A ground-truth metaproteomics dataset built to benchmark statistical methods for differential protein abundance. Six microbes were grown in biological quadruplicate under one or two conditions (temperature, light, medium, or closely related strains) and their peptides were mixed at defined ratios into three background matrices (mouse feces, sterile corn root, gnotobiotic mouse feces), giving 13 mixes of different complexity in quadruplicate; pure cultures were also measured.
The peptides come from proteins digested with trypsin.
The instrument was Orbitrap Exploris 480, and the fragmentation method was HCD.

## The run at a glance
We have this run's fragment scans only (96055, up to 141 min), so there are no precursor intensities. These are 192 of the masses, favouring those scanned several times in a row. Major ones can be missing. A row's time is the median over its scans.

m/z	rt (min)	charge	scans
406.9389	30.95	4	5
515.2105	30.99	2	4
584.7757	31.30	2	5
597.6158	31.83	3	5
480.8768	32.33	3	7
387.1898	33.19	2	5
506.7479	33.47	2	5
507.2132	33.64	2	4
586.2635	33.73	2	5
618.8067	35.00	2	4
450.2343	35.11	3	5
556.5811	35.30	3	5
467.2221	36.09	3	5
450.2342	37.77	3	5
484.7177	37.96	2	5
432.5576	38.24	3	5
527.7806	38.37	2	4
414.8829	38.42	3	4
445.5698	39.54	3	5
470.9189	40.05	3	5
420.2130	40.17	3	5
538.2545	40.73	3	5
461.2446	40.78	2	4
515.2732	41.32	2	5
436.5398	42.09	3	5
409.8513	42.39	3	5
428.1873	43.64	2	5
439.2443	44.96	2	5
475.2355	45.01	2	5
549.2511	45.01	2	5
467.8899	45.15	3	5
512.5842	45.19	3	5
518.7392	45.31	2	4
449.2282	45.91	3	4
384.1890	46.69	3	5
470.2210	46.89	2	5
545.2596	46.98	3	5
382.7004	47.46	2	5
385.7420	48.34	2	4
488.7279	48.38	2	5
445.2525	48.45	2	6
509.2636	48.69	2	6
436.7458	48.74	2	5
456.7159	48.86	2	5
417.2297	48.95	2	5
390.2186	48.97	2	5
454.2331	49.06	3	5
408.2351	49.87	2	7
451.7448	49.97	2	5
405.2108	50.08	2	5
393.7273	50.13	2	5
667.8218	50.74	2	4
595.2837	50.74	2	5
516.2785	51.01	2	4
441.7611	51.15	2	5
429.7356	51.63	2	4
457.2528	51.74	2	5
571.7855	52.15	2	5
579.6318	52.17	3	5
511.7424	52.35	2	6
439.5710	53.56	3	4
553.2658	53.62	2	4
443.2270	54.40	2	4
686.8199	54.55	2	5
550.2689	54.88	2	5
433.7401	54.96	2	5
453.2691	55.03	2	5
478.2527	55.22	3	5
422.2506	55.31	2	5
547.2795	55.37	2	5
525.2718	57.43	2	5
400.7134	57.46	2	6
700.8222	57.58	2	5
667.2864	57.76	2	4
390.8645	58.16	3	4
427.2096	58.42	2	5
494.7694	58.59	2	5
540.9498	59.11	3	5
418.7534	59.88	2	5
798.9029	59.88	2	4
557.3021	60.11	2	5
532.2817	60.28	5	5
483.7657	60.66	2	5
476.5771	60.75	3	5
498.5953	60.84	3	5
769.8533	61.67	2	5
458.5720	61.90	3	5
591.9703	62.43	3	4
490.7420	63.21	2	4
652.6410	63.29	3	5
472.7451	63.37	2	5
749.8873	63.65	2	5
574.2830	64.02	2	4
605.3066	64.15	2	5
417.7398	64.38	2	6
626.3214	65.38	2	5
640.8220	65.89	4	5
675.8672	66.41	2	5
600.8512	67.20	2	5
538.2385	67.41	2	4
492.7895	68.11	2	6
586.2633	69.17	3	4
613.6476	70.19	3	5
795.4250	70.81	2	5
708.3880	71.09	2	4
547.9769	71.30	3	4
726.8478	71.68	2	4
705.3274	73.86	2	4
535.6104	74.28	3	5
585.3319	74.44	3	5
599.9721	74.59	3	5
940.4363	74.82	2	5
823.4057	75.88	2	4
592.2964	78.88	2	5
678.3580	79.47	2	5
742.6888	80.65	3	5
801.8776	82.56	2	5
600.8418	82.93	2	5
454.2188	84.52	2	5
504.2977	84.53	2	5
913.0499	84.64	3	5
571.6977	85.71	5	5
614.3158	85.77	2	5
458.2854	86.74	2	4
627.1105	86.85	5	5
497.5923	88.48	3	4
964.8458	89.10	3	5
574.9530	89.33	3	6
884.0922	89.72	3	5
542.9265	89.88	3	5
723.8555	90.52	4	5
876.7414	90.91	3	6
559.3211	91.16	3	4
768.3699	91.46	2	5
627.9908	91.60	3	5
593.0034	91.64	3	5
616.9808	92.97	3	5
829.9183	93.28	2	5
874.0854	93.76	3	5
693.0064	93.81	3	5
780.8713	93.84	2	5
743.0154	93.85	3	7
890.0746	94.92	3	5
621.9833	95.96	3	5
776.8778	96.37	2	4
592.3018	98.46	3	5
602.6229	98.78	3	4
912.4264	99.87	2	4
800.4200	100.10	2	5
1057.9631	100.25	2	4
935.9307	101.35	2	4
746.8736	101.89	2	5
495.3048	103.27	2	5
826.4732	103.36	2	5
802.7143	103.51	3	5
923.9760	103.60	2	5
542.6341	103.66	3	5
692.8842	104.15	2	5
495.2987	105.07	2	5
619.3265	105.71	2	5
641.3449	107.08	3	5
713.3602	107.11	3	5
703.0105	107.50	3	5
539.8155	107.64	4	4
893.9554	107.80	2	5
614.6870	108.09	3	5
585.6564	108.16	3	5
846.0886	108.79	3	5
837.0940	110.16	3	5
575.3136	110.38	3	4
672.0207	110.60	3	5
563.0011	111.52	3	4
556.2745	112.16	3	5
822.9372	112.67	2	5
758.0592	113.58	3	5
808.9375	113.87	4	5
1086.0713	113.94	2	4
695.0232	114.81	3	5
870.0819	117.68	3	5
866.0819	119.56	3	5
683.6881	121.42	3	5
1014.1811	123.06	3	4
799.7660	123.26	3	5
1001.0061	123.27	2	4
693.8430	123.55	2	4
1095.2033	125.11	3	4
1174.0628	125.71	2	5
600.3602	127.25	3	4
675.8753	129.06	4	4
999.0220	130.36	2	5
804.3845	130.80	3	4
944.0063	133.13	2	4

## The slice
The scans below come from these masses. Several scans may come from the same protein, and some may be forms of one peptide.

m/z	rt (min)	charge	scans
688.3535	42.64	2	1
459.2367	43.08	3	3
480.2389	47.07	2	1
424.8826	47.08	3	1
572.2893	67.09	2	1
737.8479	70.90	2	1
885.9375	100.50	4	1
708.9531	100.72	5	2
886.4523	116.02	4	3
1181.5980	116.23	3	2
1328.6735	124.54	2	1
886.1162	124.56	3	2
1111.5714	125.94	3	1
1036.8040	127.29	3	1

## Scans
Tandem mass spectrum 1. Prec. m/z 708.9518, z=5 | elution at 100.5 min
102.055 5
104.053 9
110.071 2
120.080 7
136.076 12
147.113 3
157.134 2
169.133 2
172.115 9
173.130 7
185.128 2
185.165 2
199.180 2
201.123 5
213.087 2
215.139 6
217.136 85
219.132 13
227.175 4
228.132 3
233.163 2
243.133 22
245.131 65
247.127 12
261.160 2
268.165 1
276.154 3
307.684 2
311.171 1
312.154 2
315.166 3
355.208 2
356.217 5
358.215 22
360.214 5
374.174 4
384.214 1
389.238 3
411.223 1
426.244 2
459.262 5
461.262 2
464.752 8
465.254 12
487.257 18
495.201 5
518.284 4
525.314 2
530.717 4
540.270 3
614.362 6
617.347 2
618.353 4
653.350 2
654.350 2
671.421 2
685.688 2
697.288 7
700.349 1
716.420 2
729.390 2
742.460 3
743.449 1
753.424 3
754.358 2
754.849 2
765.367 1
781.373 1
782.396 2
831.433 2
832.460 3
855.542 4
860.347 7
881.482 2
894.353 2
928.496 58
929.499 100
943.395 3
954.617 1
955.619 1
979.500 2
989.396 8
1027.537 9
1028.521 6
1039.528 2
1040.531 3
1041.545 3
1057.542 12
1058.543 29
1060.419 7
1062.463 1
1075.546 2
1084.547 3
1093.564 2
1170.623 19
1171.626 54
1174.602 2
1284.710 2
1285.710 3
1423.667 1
Peak annotations: 102.055 -> imm(E); 110.071 -> imm(H); 136.076 -> imm(Y); 147.113 -> y1; 201.123 -> y2-NH3; 355.208 -> y3; 426.244 -> y4; 495.201 -> b10^2+; 525.314 -> y5; 530.717 -> b11^2+; 697.288 -> b8; 753.424 -> y7; 860.347 -> b9; 881.482 -> y8; 989.396 -> b10; 1027.537 -> y19^2+; 1075.546 -> y10-H2O; 1084.547 -> y20^2+; 1093.564 -> y10; 1423.667 -> y13
Sequence: AAHGESSGYEALSINPVALIHSENPDQDLVAHAK
How sure: 90%
Source protein: Vitamin B12-dependent ribonucleotide reductase (RL1945, Q1MHX2, Rhizobium johnstonii)
Further peaks fit a co-eluting peptide: MILEPDVVEIEK/2 at m/z 707.88, with 245.131 -> b2; 276.154 -> y2; 358.215 -> b3; 389.238 -> y3; 487.257 -> b4; 518.284 -> y4; 617.347 -> y5; 716.420 -> y6; 928.496 -> y8; 1057.542 -> y9; 1170.623 -> y10

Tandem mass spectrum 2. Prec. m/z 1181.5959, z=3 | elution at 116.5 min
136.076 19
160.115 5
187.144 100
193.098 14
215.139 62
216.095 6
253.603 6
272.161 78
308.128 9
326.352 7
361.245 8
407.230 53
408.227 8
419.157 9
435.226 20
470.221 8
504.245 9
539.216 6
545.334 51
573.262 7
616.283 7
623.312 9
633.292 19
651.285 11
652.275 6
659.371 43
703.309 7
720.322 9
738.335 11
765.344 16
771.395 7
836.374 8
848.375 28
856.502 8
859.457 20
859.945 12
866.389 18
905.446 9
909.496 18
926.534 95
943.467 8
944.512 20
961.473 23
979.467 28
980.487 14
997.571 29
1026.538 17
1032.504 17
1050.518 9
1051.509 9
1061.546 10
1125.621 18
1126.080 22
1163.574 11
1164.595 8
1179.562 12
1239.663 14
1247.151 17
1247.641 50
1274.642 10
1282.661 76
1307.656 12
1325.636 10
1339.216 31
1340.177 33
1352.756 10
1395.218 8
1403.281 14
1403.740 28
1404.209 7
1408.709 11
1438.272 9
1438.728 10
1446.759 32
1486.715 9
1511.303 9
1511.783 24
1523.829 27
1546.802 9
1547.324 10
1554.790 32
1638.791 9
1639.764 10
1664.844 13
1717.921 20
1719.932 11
Peak annotations: 136.076 -> imm(Y); 187.144 -> a2; 215.139 -> b2; 272.161 -> b3; 308.128 -> int GYS; 361.245 -> y3; 407.230 -> a4; 435.226 -> b4; 504.245 -> b5-H2O; 545.334 -> y5; 633.292 -> b6-H2O; 659.371 -> y6; 720.322 -> b7-H2O; 738.335 -> b7; 848.375 -> b8-H2O; 859.457 -> y17^2+; 866.389 -> b8; 909.496 -> y9-NH3; 926.534 -> y9; 944.512 -> y19^2+; 961.473 -> b9-H2O; 979.467 -> b9; 997.571 -> y10; 1032.504 -> b10-H2O; 1050.518 -> b10; 1061.546 -> y21^2+; 1125.621 -> y11; 1126.080 -> y22^2+; 1179.562 -> b11; 1239.663 -> y12; 1247.151 -> y24^2+; 1274.642 -> b12-H2O; 1282.661 -> y25^2+; 1339.216 -> y26^2+; 1352.756 -> y13; 1446.759 -> y28^2+; 1523.829 -> y15; 1554.790 -> y30^2+; 1664.844 -> y32^2+; 1717.921 -> y17
Sequence: TLGYSESQIAEIEAYAVGHGNLNQAPAVNPSTLK
How sure: 99%
Source protein: Vitamin B12-dependent ribonucleotide reductase (RL1945, Q1MHX2, Rhizobium johnstonii)

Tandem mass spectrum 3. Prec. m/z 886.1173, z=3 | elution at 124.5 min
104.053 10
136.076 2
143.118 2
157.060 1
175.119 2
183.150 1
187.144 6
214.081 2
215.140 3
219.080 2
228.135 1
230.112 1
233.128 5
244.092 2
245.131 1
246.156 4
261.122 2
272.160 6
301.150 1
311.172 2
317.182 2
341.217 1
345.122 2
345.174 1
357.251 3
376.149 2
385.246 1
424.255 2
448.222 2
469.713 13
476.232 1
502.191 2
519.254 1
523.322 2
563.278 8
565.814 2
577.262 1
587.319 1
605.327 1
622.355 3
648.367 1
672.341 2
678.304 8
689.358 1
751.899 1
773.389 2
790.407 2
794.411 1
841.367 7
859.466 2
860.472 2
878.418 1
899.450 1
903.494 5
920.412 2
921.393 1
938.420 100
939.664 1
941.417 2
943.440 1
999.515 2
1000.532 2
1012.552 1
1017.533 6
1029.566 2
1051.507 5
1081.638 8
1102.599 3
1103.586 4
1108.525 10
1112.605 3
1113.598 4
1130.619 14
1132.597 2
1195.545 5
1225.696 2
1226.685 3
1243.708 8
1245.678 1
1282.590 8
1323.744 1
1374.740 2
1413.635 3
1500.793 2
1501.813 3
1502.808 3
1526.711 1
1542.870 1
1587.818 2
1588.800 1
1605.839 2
Peak annotations: 104.053 -> imm(M); 136.076 -> imm(Y); 175.119 -> y1; 187.144 -> a2; 215.140 -> b2; 219.080 -> int MS; 228.135 -> int NI; 230.112 -> y4-NH3^2+; 233.128 -> int PY-CO; 245.131 -> int LM; 246.156 -> y2; 261.122 -> int PY; 272.160 -> b3; 341.217 -> int LGLG; 345.174 -> int SSGI; 357.251 -> a4; 376.149 -> int PYD; 385.246 -> b4; 424.255 -> b5-H2O; 469.713 -> y8^2+; 563.278 -> y5; 587.319 -> b6-H2O; 605.327 -> b6; 678.304 -> y6; 773.389 -> b8-NH3; 790.407 -> b8; 841.367 -> y7; 903.494 -> b9; 920.412 -> y8-H2O; 921.393 -> y8-NH3; 938.420 -> y8; 999.515 -> b11-H2O; 1017.533 -> b11; 1051.507 -> y9; 1108.525 -> y10; 1112.605 -> b12-H2O; 1113.598 -> b12-NH3; 1130.619 -> b12; 1195.545 -> y11; 1225.696 -> b13-H2O; 1226.685 -> b13-NH3; 1243.708 -> b13; 1282.590 -> y12; 1374.740 -> b14; 1413.635 -> y13; 1526.711 -> y14; 1587.818 -> b17-H2O; 1588.800 -> b17-NH3; 1605.839 -> b17
Sequence: TLGLGYANIGGLLMSSGIPYDSTEAR
How sure: 99%
Source protein: Vitamin B12-dependent ribonucleotide reductase (RL1945, Q1MHX2, Rhizobium johnstonii)
Further peaks fit a co-eluting peptide: TQAFEIPELVLGQLGR/2 at m/z 885.99, with 301.150 -> b3; 448.222 -> b4; 577.262 -> b5; 1081.638 -> y10

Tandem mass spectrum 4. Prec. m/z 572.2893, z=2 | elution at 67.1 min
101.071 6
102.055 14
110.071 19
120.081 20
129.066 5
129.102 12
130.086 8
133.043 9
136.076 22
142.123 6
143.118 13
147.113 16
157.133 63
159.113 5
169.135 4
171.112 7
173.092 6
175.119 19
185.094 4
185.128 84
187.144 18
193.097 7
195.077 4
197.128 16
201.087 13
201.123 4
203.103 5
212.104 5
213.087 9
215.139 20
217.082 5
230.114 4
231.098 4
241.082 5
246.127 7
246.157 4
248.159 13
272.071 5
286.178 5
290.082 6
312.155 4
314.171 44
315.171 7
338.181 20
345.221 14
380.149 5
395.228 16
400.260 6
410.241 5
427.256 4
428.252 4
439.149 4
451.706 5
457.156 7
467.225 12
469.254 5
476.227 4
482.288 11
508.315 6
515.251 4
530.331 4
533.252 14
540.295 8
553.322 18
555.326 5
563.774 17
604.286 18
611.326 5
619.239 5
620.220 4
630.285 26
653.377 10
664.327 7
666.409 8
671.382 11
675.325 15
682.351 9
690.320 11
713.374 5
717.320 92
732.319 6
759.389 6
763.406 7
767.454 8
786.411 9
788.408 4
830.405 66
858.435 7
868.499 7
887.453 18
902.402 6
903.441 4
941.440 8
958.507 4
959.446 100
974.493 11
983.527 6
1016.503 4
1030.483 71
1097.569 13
Peak annotations: 102.055 -> imm(E); 136.076 -> imm(Y); 157.133 -> a2; 173.092 -> int AE-CO; 175.119 -> y1; 185.128 -> b2; 201.087 -> int AE; 201.123 -> int LS; 286.178 -> a3; 314.171 -> b3; 338.181 -> y2; 427.256 -> b4; 467.225 -> y3; 563.774 -> prec-NH3^2+; 630.285 -> y4; 717.320 -> y5; 830.405 -> y6; 941.440 -> y7-H2O; 959.446 -> y7; 1030.483 -> y8
Sequence: IAELSYEYR
How sure: 99%
Source protein: Vitamin B12-dependent ribonucleotide reductase (RL1945, Q1MHX2, Rhizobium johnstonii)

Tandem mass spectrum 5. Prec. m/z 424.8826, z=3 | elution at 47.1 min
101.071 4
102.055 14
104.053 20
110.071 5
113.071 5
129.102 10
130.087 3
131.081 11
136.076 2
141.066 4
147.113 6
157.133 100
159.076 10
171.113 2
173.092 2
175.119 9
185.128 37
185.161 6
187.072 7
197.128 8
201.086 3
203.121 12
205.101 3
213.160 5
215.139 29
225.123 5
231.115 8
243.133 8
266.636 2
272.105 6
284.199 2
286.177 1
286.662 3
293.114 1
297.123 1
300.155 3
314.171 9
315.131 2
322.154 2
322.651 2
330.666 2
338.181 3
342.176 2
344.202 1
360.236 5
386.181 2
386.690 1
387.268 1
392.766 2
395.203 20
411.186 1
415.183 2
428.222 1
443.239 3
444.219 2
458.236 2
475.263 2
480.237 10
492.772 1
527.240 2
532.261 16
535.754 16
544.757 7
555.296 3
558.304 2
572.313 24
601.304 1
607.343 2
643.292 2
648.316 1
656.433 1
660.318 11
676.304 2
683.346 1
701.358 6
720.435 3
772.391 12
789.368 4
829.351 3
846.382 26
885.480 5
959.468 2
Peak annotations: 101.071 -> imm(Q); 102.055 -> imm(E); 110.071 -> imm(H); 136.076 -> imm(Y); 157.133 -> a2; 171.113 -> int LG; 175.119 -> y1; 185.128 -> b2; 187.072 -> int GE; 215.139 -> int LE-CO; 225.123 -> int LE-H2O; 243.133 -> int LE; 266.636 -> y4^2+; 286.177 -> a3; 300.155 -> int ELG; 314.171 -> b3; 315.131 -> int GEQ; 322.154 -> y5-NH3^2+; 330.666 -> y5^2+; 338.181 -> y2; 386.181 -> y6-H2O^2+; 395.203 -> y3; 415.183 -> y7-NH3^2+; 480.237 -> y8^2+; 532.261 -> y4; 535.754 -> y9-H2O^2+; 544.757 -> y9^2+; 601.304 -> y10^2+; 643.292 -> y5-NH3; 660.318 -> y5; 789.368 -> y6; 829.351 -> y7-NH3; 846.382 -> y7; 959.468 -> y8
Sequence: ALELGEQHGYR
How sure: 99%
Source protein: Vitamin B12-dependent ribonucleotide reductase (RL1945, Q1MHX2, Rhizobium johnstonii)
Further peaks fit a co-eluting peptide: GTMVLAEPDGRK/3 at m/z 425.22, with 147.113 -> y1; 159.076 -> b2; 360.236 -> y3; 475.263 -> y4; 572.313 -> y5; 701.358 -> y6; 772.391 -> y7; 885.480 -> y8

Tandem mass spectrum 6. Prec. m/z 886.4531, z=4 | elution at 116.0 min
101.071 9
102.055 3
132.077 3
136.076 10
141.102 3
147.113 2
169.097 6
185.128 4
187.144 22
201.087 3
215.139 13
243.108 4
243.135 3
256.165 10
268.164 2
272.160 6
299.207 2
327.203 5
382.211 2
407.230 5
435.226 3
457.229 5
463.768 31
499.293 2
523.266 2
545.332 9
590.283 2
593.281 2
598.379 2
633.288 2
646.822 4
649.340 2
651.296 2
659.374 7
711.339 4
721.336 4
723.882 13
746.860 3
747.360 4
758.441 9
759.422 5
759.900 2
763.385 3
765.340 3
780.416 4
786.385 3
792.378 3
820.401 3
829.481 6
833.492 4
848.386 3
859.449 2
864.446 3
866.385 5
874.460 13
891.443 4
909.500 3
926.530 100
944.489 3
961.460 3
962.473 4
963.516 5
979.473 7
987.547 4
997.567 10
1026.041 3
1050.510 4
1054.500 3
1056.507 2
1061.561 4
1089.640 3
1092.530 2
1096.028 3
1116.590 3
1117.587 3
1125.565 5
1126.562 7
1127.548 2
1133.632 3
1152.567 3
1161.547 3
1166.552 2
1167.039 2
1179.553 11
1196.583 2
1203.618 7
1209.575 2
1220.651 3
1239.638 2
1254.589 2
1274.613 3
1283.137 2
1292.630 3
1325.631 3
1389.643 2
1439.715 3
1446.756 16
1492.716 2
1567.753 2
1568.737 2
The same neutral mass as scan 2, at another charge and at about the same time. The peaks in common include scan 2's b11, y5, y6, y9, y10, y17^2+, y21^2+ and y28^2+.
Peak annotations: 101.071 -> imm(Q); 102.055 -> imm(E); 136.076 -> imm(Y); 141.102 -> int AP-CO; 147.113 -> y1; 169.097 -> int AP; 185.128 -> int IA; 187.144 -> a2; 201.087 -> int AE; 215.139 -> b2; 243.108 -> int NQ; 243.135 -> int EI; 268.164 -> int PAV; 272.160 -> b3; 382.211 -> int PAVN; 407.230 -> a4; 435.226 -> b4; 463.768 -> y9^2+; 499.293 -> y10^2+; 545.332 -> y5; 633.288 -> b6-H2O; 651.296 -> b6; 659.374 -> y6; 758.441 -> y7; 829.481 -> y8; 848.386 -> b8-H2O; 859.449 -> y17^2+; 866.385 -> b8; 909.500 -> y9-NH3; 926.530 -> y9; 944.489 -> y19^2+; 961.460 -> b9-H2O; 979.473 -> b9; 997.567 -> y10; 1026.041 -> y20^2+; 1050.510 -> b10; 1061.561 -> y21^2+; 1096.028 -> b21^2+; 1152.567 -> b22^2+; 1161.547 -> b11-H2O; 1179.553 -> b11; 1209.575 -> b23^2+; 1274.613 -> b12-H2O; 1292.630 -> b12; 1446.756 -> y28^2+; 1492.716 -> b14
Sequence: TLGYSESQIAEIEAYAVGHGNLNQAPAVNPSTLK
How sure: 95%
Source protein: Vitamin B12-dependent ribonucleotide reductase (RL1945, Q1MHX2, Rhizobium johnstonii)

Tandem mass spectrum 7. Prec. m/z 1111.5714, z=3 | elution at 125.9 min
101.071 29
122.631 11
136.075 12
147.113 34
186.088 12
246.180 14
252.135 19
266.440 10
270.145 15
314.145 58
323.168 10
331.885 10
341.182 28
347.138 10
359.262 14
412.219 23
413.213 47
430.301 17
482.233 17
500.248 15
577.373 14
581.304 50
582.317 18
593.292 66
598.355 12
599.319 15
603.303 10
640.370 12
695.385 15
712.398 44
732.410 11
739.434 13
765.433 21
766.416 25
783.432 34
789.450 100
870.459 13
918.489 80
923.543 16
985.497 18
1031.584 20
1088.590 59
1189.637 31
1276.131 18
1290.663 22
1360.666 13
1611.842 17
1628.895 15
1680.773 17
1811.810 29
Peak annotations: 101.071 -> imm(Q); 147.113 -> y1; 186.088 -> b2; 246.180 -> y2; 252.135 -> int APT-H2O; 270.145 -> int APT; 314.145 -> b3; 359.262 -> y3; 413.213 -> b4; 430.301 -> y4; 482.233 -> b5-H2O; 500.248 -> b5; 577.373 -> y5; 581.304 -> b6-H2O; 599.319 -> b6; 712.398 -> b7; 765.433 -> b8-H2O; 766.416 -> b8-NH3; 783.432 -> b8; 789.450 -> y7; 918.489 -> y8; 1031.584 -> y9; 1088.590 -> y10; 1189.637 -> y11; 1680.773 -> y15; 1811.810 -> y16
Sequence: NAQVSVIAPTGTIGLVMDC[+57.0215]DTTGIEPDFALVK
How sure: 90%
Source protein: Vitamin B12-dependent ribonucleotide reductase (RL1945, Q1MHX2, Rhizobium johnstonii)

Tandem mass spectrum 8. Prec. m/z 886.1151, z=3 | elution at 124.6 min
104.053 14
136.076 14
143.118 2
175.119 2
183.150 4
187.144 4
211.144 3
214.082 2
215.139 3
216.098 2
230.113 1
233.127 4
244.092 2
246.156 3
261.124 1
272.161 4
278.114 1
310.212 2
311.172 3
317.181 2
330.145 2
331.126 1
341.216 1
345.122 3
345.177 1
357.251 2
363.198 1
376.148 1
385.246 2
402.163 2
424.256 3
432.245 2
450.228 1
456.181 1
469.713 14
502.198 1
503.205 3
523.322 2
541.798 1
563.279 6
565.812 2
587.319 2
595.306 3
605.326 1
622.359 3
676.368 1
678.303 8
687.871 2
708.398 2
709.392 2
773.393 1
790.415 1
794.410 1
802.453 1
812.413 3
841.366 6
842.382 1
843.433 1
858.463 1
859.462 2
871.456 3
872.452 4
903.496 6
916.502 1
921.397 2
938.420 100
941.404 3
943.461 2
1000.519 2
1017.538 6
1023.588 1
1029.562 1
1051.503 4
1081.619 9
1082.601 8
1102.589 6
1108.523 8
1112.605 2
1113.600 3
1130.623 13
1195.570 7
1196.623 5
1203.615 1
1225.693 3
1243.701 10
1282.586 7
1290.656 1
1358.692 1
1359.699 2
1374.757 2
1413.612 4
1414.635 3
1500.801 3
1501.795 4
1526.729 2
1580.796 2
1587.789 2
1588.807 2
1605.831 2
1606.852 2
The same precursor as scan 3 and at about the same time. Shared peaks include that scan's y8, y8^2+, y9, y10, y11, y12, y13 and y14.
Peak annotations: 104.053 -> imm(M); 136.076 -> imm(Y); 175.119 -> y1; 183.150 -> int IP-CO; 187.144 -> a2; 211.144 -> int IP; 215.139 -> b2; 230.113 -> y4-NH3^2+; 233.127 -> int PY-CO; 246.156 -> y2; 261.124 -> int PY; 272.161 -> b3; 341.216 -> int LGLG; 345.177 -> int SSGI; 357.251 -> a4; 376.148 -> int PYD; 385.246 -> b4; 424.256 -> b5-H2O; 469.713 -> y8^2+; 563.279 -> y5; 587.319 -> b6-H2O; 605.326 -> b6; 676.368 -> b7; 678.303 -> y6; 773.393 -> b8-NH3; 790.415 -> b8; 841.366 -> y7; 903.496 -> b9; 921.397 -> y8-NH3; 938.420 -> y8; 1000.519 -> b11-NH3; 1017.538 -> b11; 1051.503 -> y9; 1108.523 -> y10; 1112.605 -> b12-H2O; 1113.600 -> b12-NH3; 1130.623 -> b12; 1195.570 -> y11; 1225.693 -> b13-H2O; 1243.701 -> b13; 1282.586 -> y12; 1374.757 -> b14; 1413.612 -> y13; 1526.729 -> y14; 1588.807 -> b17-NH3; 1605.831 -> b17
Sequence: TLGLGYANIGGLLMSSGIPYDSTEAR
How sure: 99%
Source protein: Vitamin B12-dependent ribonucleotide reductase (RL1945, Q1MHX2, Rhizobium johnstonii)
Further peaks fit a co-eluting peptide: TNDATPIVMMGYYNPIYIYGVEK/3 at m/z 884.76, with 216.098 -> b2; 331.126 -> b3; 402.163 -> b4; 432.245 -> y4; 595.306 -> y5; 708.398 -> y6; 812.413 -> b8; 871.456 -> y7; 943.461 -> b9; 1358.692 -> y11

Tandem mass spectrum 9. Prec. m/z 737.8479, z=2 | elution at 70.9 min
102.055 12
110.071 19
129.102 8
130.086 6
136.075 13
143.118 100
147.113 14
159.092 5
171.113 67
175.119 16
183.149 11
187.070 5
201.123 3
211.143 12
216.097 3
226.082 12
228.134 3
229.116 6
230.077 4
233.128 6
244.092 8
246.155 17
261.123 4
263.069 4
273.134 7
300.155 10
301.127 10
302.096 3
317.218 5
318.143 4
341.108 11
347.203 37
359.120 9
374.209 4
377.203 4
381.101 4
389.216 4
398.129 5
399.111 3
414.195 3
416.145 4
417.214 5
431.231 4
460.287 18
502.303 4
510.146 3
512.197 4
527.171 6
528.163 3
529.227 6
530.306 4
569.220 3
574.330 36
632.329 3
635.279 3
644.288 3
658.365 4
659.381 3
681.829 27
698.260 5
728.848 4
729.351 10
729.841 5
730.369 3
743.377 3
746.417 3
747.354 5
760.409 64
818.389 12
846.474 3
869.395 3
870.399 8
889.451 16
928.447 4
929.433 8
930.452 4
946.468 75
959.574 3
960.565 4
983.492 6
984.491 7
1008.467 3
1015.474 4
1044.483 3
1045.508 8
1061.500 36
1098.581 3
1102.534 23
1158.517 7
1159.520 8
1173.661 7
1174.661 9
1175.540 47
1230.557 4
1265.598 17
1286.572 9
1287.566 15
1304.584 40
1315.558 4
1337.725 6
Peak annotations: 102.055 -> imm(E); 143.118 -> a2; 159.092 -> imm(W); 171.113 -> b2; 175.119 -> y1; 187.070 -> int GE; 201.123 -> int VE-CO; 216.097 -> int EN-CO; 226.082 -> int EN-H2O; 228.134 -> int NL; 229.116 -> int VE; 230.077 -> int ND; 244.092 -> int EN; 246.155 -> y2; 273.134 -> int WN-CO; 300.155 -> b3; 301.127 -> int WN; 302.096 -> int DGE; 341.108 -> int END-H2O; 347.203 -> y3; 359.120 -> int END; 414.195 -> b4; 460.287 -> y4; 512.197 -> b5-NH3; 529.227 -> b5; 569.220 -> b6-NH3; 574.330 -> y5; 644.288 -> y11-NH3^2+; 698.260 -> b7-NH3; 728.848 -> prec-H2O^2+; 743.377 -> y6-NH3; 760.409 -> y6; 889.451 -> y7; 946.468 -> y8; 1061.500 -> y9; 1158.517 -> y10-NH3; 1175.540 -> y10; 1286.572 -> y11-H2O; 1287.566 -> y11-NH3; 1304.584 -> y11
Sequence: AVENDGEWNLTAR
How sure: 99%
Source protein: Vitamin B12-dependent ribonucleotide reductase (RL1945, Q1MHX2, Rhizobium johnstonii)
Further peaks fit a co-eluting peptide: LPYGVQADEADAVK/2 at m/z 738.37, with 147.113 -> y1; 211.143 -> b2; 317.218 -> y3; 374.209 -> b3; 431.231 -> b4; 747.354 -> y7; 818.389 -> y8; 1045.508 -> y10; 1102.534 -> y11; 1159.520 -> b11; 1230.557 -> b12; 1265.598 -> y12

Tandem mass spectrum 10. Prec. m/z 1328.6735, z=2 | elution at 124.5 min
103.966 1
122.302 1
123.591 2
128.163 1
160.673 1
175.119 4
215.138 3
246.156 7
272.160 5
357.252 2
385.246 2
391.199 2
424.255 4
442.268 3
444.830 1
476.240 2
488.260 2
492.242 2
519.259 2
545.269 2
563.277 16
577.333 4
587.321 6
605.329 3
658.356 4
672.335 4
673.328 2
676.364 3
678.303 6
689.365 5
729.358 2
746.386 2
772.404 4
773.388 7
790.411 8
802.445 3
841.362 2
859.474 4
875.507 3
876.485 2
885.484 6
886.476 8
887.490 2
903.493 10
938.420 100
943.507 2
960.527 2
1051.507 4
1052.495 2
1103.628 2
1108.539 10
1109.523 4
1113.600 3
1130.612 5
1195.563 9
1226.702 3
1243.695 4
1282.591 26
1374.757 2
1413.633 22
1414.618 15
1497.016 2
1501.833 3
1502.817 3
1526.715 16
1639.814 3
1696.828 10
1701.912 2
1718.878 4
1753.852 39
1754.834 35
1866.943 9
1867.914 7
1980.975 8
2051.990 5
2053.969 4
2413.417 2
Same neutral mass as scan 3, in a different charge state and at about the same time. Shared peaks include scan 3's y7, y8, y9, y10, y11, y12, y13 and y14.
Peak annotations: 175.119 -> y1; 215.138 -> b2; 246.156 -> y2; 272.160 -> b3; 357.252 -> a4; 385.246 -> b4; 391.199 -> int GLGY; 424.255 -> b5-H2O; 442.268 -> b5; 476.240 -> y4; 545.269 -> y5-H2O; 563.277 -> y5; 577.333 -> a6; 587.321 -> b6-H2O; 605.329 -> b6; 658.356 -> b7-H2O; 676.364 -> b7; 678.303 -> y6; 772.404 -> b8-H2O; 773.388 -> b8-NH3; 790.411 -> b8; 841.362 -> y7; 885.484 -> b9-H2O; 886.476 -> b9-NH3; 903.493 -> b9; 938.420 -> y8; 943.507 -> b10-NH3; 960.527 -> b10; 1051.507 -> y9; 1108.539 -> y10; 1113.600 -> b12-NH3; 1130.612 -> b12; 1195.563 -> y11; 1226.702 -> b13-NH3; 1243.695 -> b13; 1282.591 -> y12; 1374.757 -> b14; 1413.633 -> y13; 1526.715 -> y14; 1639.814 -> y15; 1696.828 -> y16; 1701.912 -> b18-NH3; 1753.852 -> y17; 1866.943 -> y18; 1980.975 -> y19; 2051.990 -> y20
Sequence: TLGLGYANIGGLLMSSGIPYDSTEAR
How sure: 99%
Source protein: Vitamin B12-dependent ribonucleotide reductase (RL1945, Q1MHX2, Rhizobium johnstonii)

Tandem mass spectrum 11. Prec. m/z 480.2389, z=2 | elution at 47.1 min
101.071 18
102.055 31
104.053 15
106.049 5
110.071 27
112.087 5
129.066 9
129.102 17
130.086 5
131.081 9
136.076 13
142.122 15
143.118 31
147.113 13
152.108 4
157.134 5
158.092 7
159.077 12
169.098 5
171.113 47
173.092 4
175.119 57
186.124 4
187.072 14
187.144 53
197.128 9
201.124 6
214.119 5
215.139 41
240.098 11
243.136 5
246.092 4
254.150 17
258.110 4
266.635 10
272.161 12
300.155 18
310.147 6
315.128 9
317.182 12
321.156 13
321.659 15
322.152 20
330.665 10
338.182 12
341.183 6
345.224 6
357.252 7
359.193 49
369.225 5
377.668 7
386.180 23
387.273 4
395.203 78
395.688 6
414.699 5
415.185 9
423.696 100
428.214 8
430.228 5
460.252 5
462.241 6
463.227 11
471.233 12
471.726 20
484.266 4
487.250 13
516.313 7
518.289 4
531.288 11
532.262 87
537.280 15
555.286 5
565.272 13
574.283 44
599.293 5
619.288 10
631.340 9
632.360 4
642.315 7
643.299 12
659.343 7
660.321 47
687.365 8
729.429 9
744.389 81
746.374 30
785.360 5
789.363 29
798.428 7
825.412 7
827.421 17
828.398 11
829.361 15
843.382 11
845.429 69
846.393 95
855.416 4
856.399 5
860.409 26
Against scan 5, the neutral mass is about 313.16 Da lighter. Recurring here: scan 5's y1, y2, y3, y4, y4^2+, y5, y5^2+ and y6.
Peak annotations: 101.071 -> imm(Q); 102.055 -> imm(E); 110.071 -> imm(H); 112.087 -> imm(R-NH3); 136.076 -> imm(Y); 143.118 -> a2; 158.092 -> y1-NH3; 159.077 -> int GE-CO; 171.113 -> b2; 175.119 -> y1; 187.072 -> int GE; 240.098 -> int EQ-H2O; 258.110 -> int EQ; 266.635 -> y4^2+; 272.161 -> a3; 300.155 -> b3; 315.128 -> int GEQ; 321.156 -> y2-NH3; 322.152 -> y5-NH3^2+; 330.665 -> y5^2+; 338.182 -> y2; 386.180 -> y6-H2O^2+; 395.203 -> y3; 415.185 -> y7-NH3^2+; 423.696 -> y7^2+; 428.214 -> b4; 471.233 -> prec-H2O^2+; 471.726 -> prec-NH3^2+; 532.262 -> y4; 537.280 -> a5; 565.272 -> b5; 643.299 -> y5-NH3; 660.321 -> y5; 785.360 -> b7; 789.363 -> y6; 829.361 -> y7-NH3
Sequence: LGEQHGYR
How sure: 99%
Source protein: Vitamin B12-dependent ribonucleotide reductase (RL1945, Q1MHX2, Rhizobium johnstonii)

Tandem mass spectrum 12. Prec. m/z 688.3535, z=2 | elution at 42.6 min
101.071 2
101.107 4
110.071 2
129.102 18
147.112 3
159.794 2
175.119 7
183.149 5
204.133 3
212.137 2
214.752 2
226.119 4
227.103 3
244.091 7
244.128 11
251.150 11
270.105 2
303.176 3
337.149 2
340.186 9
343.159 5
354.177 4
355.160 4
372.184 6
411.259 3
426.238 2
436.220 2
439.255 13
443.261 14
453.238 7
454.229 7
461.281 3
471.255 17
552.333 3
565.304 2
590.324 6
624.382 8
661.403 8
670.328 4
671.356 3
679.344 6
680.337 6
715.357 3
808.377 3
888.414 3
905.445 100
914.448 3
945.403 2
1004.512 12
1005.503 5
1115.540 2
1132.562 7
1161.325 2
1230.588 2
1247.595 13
Peak annotations: 101.071 -> imm(Q); 101.107 -> a1; 175.119 -> y1; 226.119 -> b2-H2O; 227.103 -> b2-NH3; 244.091 -> int DQ; 244.128 -> b2; 303.176 -> y2; 343.159 -> int DQV; 354.177 -> b3-H2O; 355.160 -> b3-NH3; 372.184 -> b3; 443.261 -> a4; 453.238 -> b4-H2O; 454.229 -> b4-NH3; 471.255 -> b4; 565.304 -> y4; 679.344 -> y5; 888.414 -> y7-NH3; 905.445 -> y7; 1004.512 -> y8; 1115.540 -> y9-NH3; 1132.562 -> y9; 1247.595 -> y10
Sequence: KDQVPENYVQR
How sure: 99%
Source protein: Vitamin B12-dependent ribonucleotide reductase (RL1945, Q1MHX2, Rhizobium johnstonii)

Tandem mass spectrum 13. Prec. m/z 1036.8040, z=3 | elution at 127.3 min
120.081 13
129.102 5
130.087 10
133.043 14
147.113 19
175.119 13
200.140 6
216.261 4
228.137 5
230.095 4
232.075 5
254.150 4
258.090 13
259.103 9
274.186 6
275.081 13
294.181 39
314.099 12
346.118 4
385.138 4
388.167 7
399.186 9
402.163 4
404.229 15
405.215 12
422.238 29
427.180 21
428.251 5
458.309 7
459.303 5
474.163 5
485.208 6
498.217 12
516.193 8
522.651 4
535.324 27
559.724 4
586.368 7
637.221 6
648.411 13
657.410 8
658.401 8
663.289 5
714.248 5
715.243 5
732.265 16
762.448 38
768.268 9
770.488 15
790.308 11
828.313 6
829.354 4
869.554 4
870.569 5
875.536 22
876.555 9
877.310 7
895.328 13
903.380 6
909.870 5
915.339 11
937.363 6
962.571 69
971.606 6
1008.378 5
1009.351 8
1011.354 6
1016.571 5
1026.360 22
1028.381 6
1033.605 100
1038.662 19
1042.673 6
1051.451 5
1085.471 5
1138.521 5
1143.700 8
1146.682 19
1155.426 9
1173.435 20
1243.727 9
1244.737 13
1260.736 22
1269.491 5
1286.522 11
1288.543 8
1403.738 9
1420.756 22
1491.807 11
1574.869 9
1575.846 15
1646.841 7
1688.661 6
Peak annotations: 120.081 -> imm(F); 129.102 -> y1-H2O; 130.087 -> y1-NH3; 133.043 -> imm(C(cam)); 147.113 -> y1; 230.095 -> int PC[+57.0215]-CO; 232.075 -> int AC[+57.0215]; 258.090 -> int PC[+57.0215]; 259.103 -> b3; 275.081 -> int C[+57.0215]N; 294.181 -> y2; 346.118 -> int AC[+57.0215]N; 388.167 -> int C[+57.0215]NL; 404.229 -> y3-H2O; 405.215 -> y3-NH3; 422.238 -> y3; 428.251 -> int SLNL; 474.163 -> int PC[+57.0215]SE; 516.193 -> b5; 535.324 -> y4; 648.411 -> y5; 714.248 -> b7-H2O; 715.243 -> b7-NH3; 732.265 -> b7; 762.448 -> y6; 768.268 -> int PC[+57.0215]SEYM; 875.536 -> y7; 877.310 -> b8-H2O; 895.328 -> b8; 962.571 -> y8; 1009.351 -> b9-NH3; 1016.571 -> y9-NH3; 1026.360 -> b9; 1033.605 -> y9; 1146.682 -> y10; 1155.426 -> b10-H2O; 1173.435 -> b10; 1243.727 -> y11-NH3; 1244.737 -> y11-NH3 13C; 1260.736 -> y11; 1269.491 -> b11-NH3; 1286.522 -> b11; 1403.738 -> y12-NH3; 1420.756 -> y12; 1491.807 -> y13; 1575.846 -> y14-NH3; 1688.661 -> b15
Sequence: GSNPC[+57.0215]SEYMFLDDTAC[+57.0215]NLASLNLLQFK
How sure: 99%
Source protein: Vitamin B12-dependent ribonucleotide reductase (RL1945, Q1MHX2, Rhizobium johnstonii)

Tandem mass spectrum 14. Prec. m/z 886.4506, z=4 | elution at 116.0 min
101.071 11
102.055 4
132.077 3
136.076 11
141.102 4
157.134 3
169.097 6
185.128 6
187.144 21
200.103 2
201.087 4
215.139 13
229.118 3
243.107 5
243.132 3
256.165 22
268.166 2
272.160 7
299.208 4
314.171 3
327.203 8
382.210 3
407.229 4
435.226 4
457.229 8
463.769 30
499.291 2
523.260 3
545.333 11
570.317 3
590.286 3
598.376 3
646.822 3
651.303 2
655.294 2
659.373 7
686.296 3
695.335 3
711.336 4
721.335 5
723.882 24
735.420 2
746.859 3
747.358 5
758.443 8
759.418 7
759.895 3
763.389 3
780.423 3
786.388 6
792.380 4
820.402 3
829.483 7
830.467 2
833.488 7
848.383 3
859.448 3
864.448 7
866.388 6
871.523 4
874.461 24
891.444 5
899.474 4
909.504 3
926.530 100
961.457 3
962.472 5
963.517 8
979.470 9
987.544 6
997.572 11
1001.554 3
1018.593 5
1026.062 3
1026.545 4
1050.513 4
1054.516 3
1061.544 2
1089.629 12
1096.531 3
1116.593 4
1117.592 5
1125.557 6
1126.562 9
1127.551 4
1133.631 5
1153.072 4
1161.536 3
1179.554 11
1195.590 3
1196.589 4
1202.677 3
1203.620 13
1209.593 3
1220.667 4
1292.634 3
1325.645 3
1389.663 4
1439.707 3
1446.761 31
Same neutral mass as scan 2, in a different charge state and at about the same time. The peaks in common include that scan's b11, y5, y6, y9, y10, y17^2+, y21^2+ and y28^2+.
Peak annotations: 101.071 -> imm(Q); 102.055 -> imm(E); 136.076 -> imm(Y); 141.102 -> int AP-CO; 157.134 -> int IA-CO; 169.097 -> int AP; 185.128 -> int IA; 187.144 -> a2; 200.103 -> int QA; 201.087 -> int AE; 215.139 -> b2; 243.107 -> int NQ; 268.166 -> int PAV; 272.160 -> b3; 314.171 -> int IAE; 382.210 -> int PAVN; 407.229 -> a4; 435.226 -> b4; 463.769 -> y9^2+; 499.291 -> y10^2+; 545.333 -> y5; 651.303 -> b6; 659.373 -> y6; 758.443 -> y7; 829.483 -> y8; 848.383 -> b8-H2O; 859.448 -> y17^2+; 866.388 -> b8; 909.504 -> y9-NH3; 926.530 -> y9; 961.457 -> b9-H2O; 979.470 -> b9; 997.572 -> y10; 1050.513 -> b10; 1061.544 -> y21^2+; 1161.536 -> b11-H2O; 1179.554 -> b11; 1209.593 -> b23^2+; 1292.634 -> b12; 1446.761 -> y28^2+
Sequence: TLGYSESQIAEIEAYAVGHGNLNQAPAVNPSTLK
How sure: 95%
Source protein: Vitamin B12-dependent ribonucleotide reductase (RL1945, Q1MHX2, Rhizobium johnstonii)

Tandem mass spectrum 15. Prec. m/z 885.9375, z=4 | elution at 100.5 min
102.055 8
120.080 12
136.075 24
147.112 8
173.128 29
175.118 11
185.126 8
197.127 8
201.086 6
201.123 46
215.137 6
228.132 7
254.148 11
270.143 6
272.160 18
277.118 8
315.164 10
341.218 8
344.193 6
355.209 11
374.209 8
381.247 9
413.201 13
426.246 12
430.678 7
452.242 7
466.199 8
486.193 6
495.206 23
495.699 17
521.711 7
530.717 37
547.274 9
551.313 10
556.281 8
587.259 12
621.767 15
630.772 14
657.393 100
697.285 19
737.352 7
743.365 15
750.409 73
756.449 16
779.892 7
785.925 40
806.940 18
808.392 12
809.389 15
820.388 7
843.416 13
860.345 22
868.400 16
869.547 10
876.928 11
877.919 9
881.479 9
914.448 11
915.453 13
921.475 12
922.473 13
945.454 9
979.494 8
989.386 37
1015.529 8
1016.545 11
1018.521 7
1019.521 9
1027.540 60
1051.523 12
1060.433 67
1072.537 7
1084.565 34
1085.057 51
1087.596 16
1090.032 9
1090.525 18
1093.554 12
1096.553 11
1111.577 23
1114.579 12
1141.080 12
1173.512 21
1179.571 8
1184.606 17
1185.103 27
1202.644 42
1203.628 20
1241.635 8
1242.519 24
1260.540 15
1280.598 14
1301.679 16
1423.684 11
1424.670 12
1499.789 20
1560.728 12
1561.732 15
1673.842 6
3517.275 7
The same neutral mass as scan 1, at another charge and at about the same time. The peaks in common include scan 1's y1, y3, y4, y8, y10, y13, y19^2+ and y20^2+.
Peak annotations: 102.055 -> imm(E); 136.075 -> imm(Y); 147.112 -> y1; 201.123 -> y2-NH3; 277.118 -> b6^2+; 315.164 -> int SIN; 355.209 -> y3; 381.247 -> int PVAL; 426.246 -> y4; 430.678 -> b9^2+; 466.199 -> b5; 486.193 -> b10-H2O^2+; 495.206 -> b10^2+; 521.711 -> b11-H2O^2+; 530.717 -> b11^2+; 547.274 -> y10^2+; 587.259 -> b12^2+; 621.767 -> b13-H2O^2+; 630.772 -> b13^2+; 697.285 -> b8; 860.345 -> b9; 877.919 -> b18^2+; 881.479 -> y8; 979.494 -> y9-NH3; 989.386 -> b10; 1018.521 -> y19-H2O^2+; 1027.540 -> y19^2+; 1060.433 -> b11; 1084.565 -> y20^2+; 1085.057 -> y20^2+ 13C; 1093.554 -> y10; 1141.080 -> y21^2+; 1173.512 -> b12; 1184.606 -> y22^2+; 1185.103 -> y22^2+ 13C; 1242.519 -> b13-H2O; 1260.540 -> b13; 1423.684 -> y13; 1560.728 -> y14; 1561.732 -> y14 13C; 1673.842 -> y15
Sequence: AAHGESSGYEALSINPVALIHSENPDQDLVAHAK
How sure: 99%
Source protein: Vitamin B12-dependent ribonucleotide reductase (RL1945, Q1MHX2, Rhizobium johnstonii)
Further peaks fit a co-eluting peptide: TVAPTVDAM[+15.9949]IVPGSGLVK/2 at m/z 885.99, with 272.160 -> b3; 657.393 -> y7; 869.547 -> y9; 1114.579 -> b11; 1202.644 -> y12

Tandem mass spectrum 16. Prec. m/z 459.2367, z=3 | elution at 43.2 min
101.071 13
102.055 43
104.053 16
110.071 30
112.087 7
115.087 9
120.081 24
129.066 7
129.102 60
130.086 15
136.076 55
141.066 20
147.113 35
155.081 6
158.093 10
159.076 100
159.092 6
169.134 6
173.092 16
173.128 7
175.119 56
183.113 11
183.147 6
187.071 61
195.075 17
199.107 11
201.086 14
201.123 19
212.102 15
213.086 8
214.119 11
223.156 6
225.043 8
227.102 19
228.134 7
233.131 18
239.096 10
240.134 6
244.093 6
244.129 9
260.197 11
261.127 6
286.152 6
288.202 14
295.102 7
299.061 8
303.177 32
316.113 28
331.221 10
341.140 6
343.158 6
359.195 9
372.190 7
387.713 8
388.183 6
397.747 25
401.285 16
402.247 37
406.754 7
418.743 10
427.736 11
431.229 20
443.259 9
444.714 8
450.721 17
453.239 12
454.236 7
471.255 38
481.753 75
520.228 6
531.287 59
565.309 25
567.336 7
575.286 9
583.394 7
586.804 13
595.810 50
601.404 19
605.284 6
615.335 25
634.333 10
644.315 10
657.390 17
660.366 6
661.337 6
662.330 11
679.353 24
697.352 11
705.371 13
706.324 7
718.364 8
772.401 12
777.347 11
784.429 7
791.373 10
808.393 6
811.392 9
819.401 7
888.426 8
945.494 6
Same neutral mass as scan 12, in a different charge state. The peaks in common include that scan's b2, b3, b4, y1, y2, y4 and y5.
Peak annotations: 101.071 -> imm(Q); 102.055 -> imm(E); 112.087 -> imm(R-NH3); 136.076 -> imm(Y); 158.093 -> y1-NH3; 175.119 -> y1; 227.102 -> b2-NH3; 244.129 -> b2; 286.152 -> y2-NH3; 303.177 -> y2; 343.158 -> int DQV; 372.190 -> b3; 402.247 -> y3; 443.259 -> a4; 444.714 -> y7-NH3^2+; 453.239 -> prec-H2O^3+; 471.255 -> b4; 565.309 -> y4; 662.330 -> y5-NH3; 679.353 -> y5; 697.352 -> b6; 791.373 -> y6-NH3; 808.393 -> y6; 811.392 -> b7; 888.426 -> y7-NH3
Sequence: KDQVPENYVQR
How sure: 99%
Source protein: Vitamin B12-dependent ribonucleotide reductase (RL1945, Q1MHX2, Rhizobium johnstonii)

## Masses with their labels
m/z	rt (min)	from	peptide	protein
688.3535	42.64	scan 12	KDQVPENYVQR	Vitamin B12-dependent ribonucleotide reductase (Q1MHX2)
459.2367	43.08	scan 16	KDQVPENYVQR	Vitamin B12-dependent ribonucleotide reductase (Q1MHX2)
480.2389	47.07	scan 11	LGEQHGYR	Vitamin B12-dependent ribonucleotide reductase (Q1MHX2)
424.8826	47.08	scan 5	ALELGEQHGYR	Vitamin B12-dependent ribonucleotide reductase (Q1MHX2)
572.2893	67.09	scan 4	IAELSYEYR	Vitamin B12-dependent ribonucleotide reductase (Q1MHX2)
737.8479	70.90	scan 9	AVENDGEWNLTAR	Vitamin B12-dependent ribonucleotide reductase (Q1MHX2)
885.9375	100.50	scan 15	AAHGESSGYEALSINPVALIHSENPDQDLVAHAK	Vitamin B12-dependent ribonucleotide reductase (Q1MHX2)
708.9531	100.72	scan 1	AAHGESSGYEALSINPVALIHSENPDQDLVAHAK	Vitamin B12-dependent ribonucleotide reductase (Q1MHX2)
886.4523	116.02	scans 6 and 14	TLGYSESQIAEIEAYAVGHGNLNQAPAVNPSTLK	Vitamin B12-dependent ribonucleotide reductase (Q1MHX2)
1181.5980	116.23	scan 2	TLGYSESQIAEIEAYAVGHGNLNQAPAVNPSTLK	Vitamin B12-dependent ribonucleotide reductase (Q1MHX2)
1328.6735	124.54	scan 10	TLGLGYANIGGLLMSSGIPYDSTEAR	Vitamin B12-dependent ribonucleotide reductase (Q1MHX2)
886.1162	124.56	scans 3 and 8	TLGLGYANIGGLLMSSGIPYDSTEAR	Vitamin B12-dependent ribonucleotide reductase (Q1MHX2)
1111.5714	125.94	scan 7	NAQVSVIAPTGTIGLVMDC[+57.0215]DTTGIEPDFALVK	Vitamin B12-dependent ribonucleotide reductase (Q1MHX2)
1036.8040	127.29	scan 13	GSNPC[+57.0215]SEYMFLDDTAC[+57.0215]NLASLNLLQFK	Vitamin B12-dependent ribonucleotide reductase (Q1MHX2)

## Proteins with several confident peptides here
- Scans 1, 2, 3, 4, 5, 6, 7, 8, 9, 10, 11, 12, 13, 14, 15 and 16: 10 peptides of Vitamin B12-dependent ribonucleotide reductase (RL1945, Q1MHX2, Rhizobium johnstonii). These scans cover residues 354-364, 411-423, 473-499, 536-570, 618-651, 657-699 and 722-755 of its 1271 residues.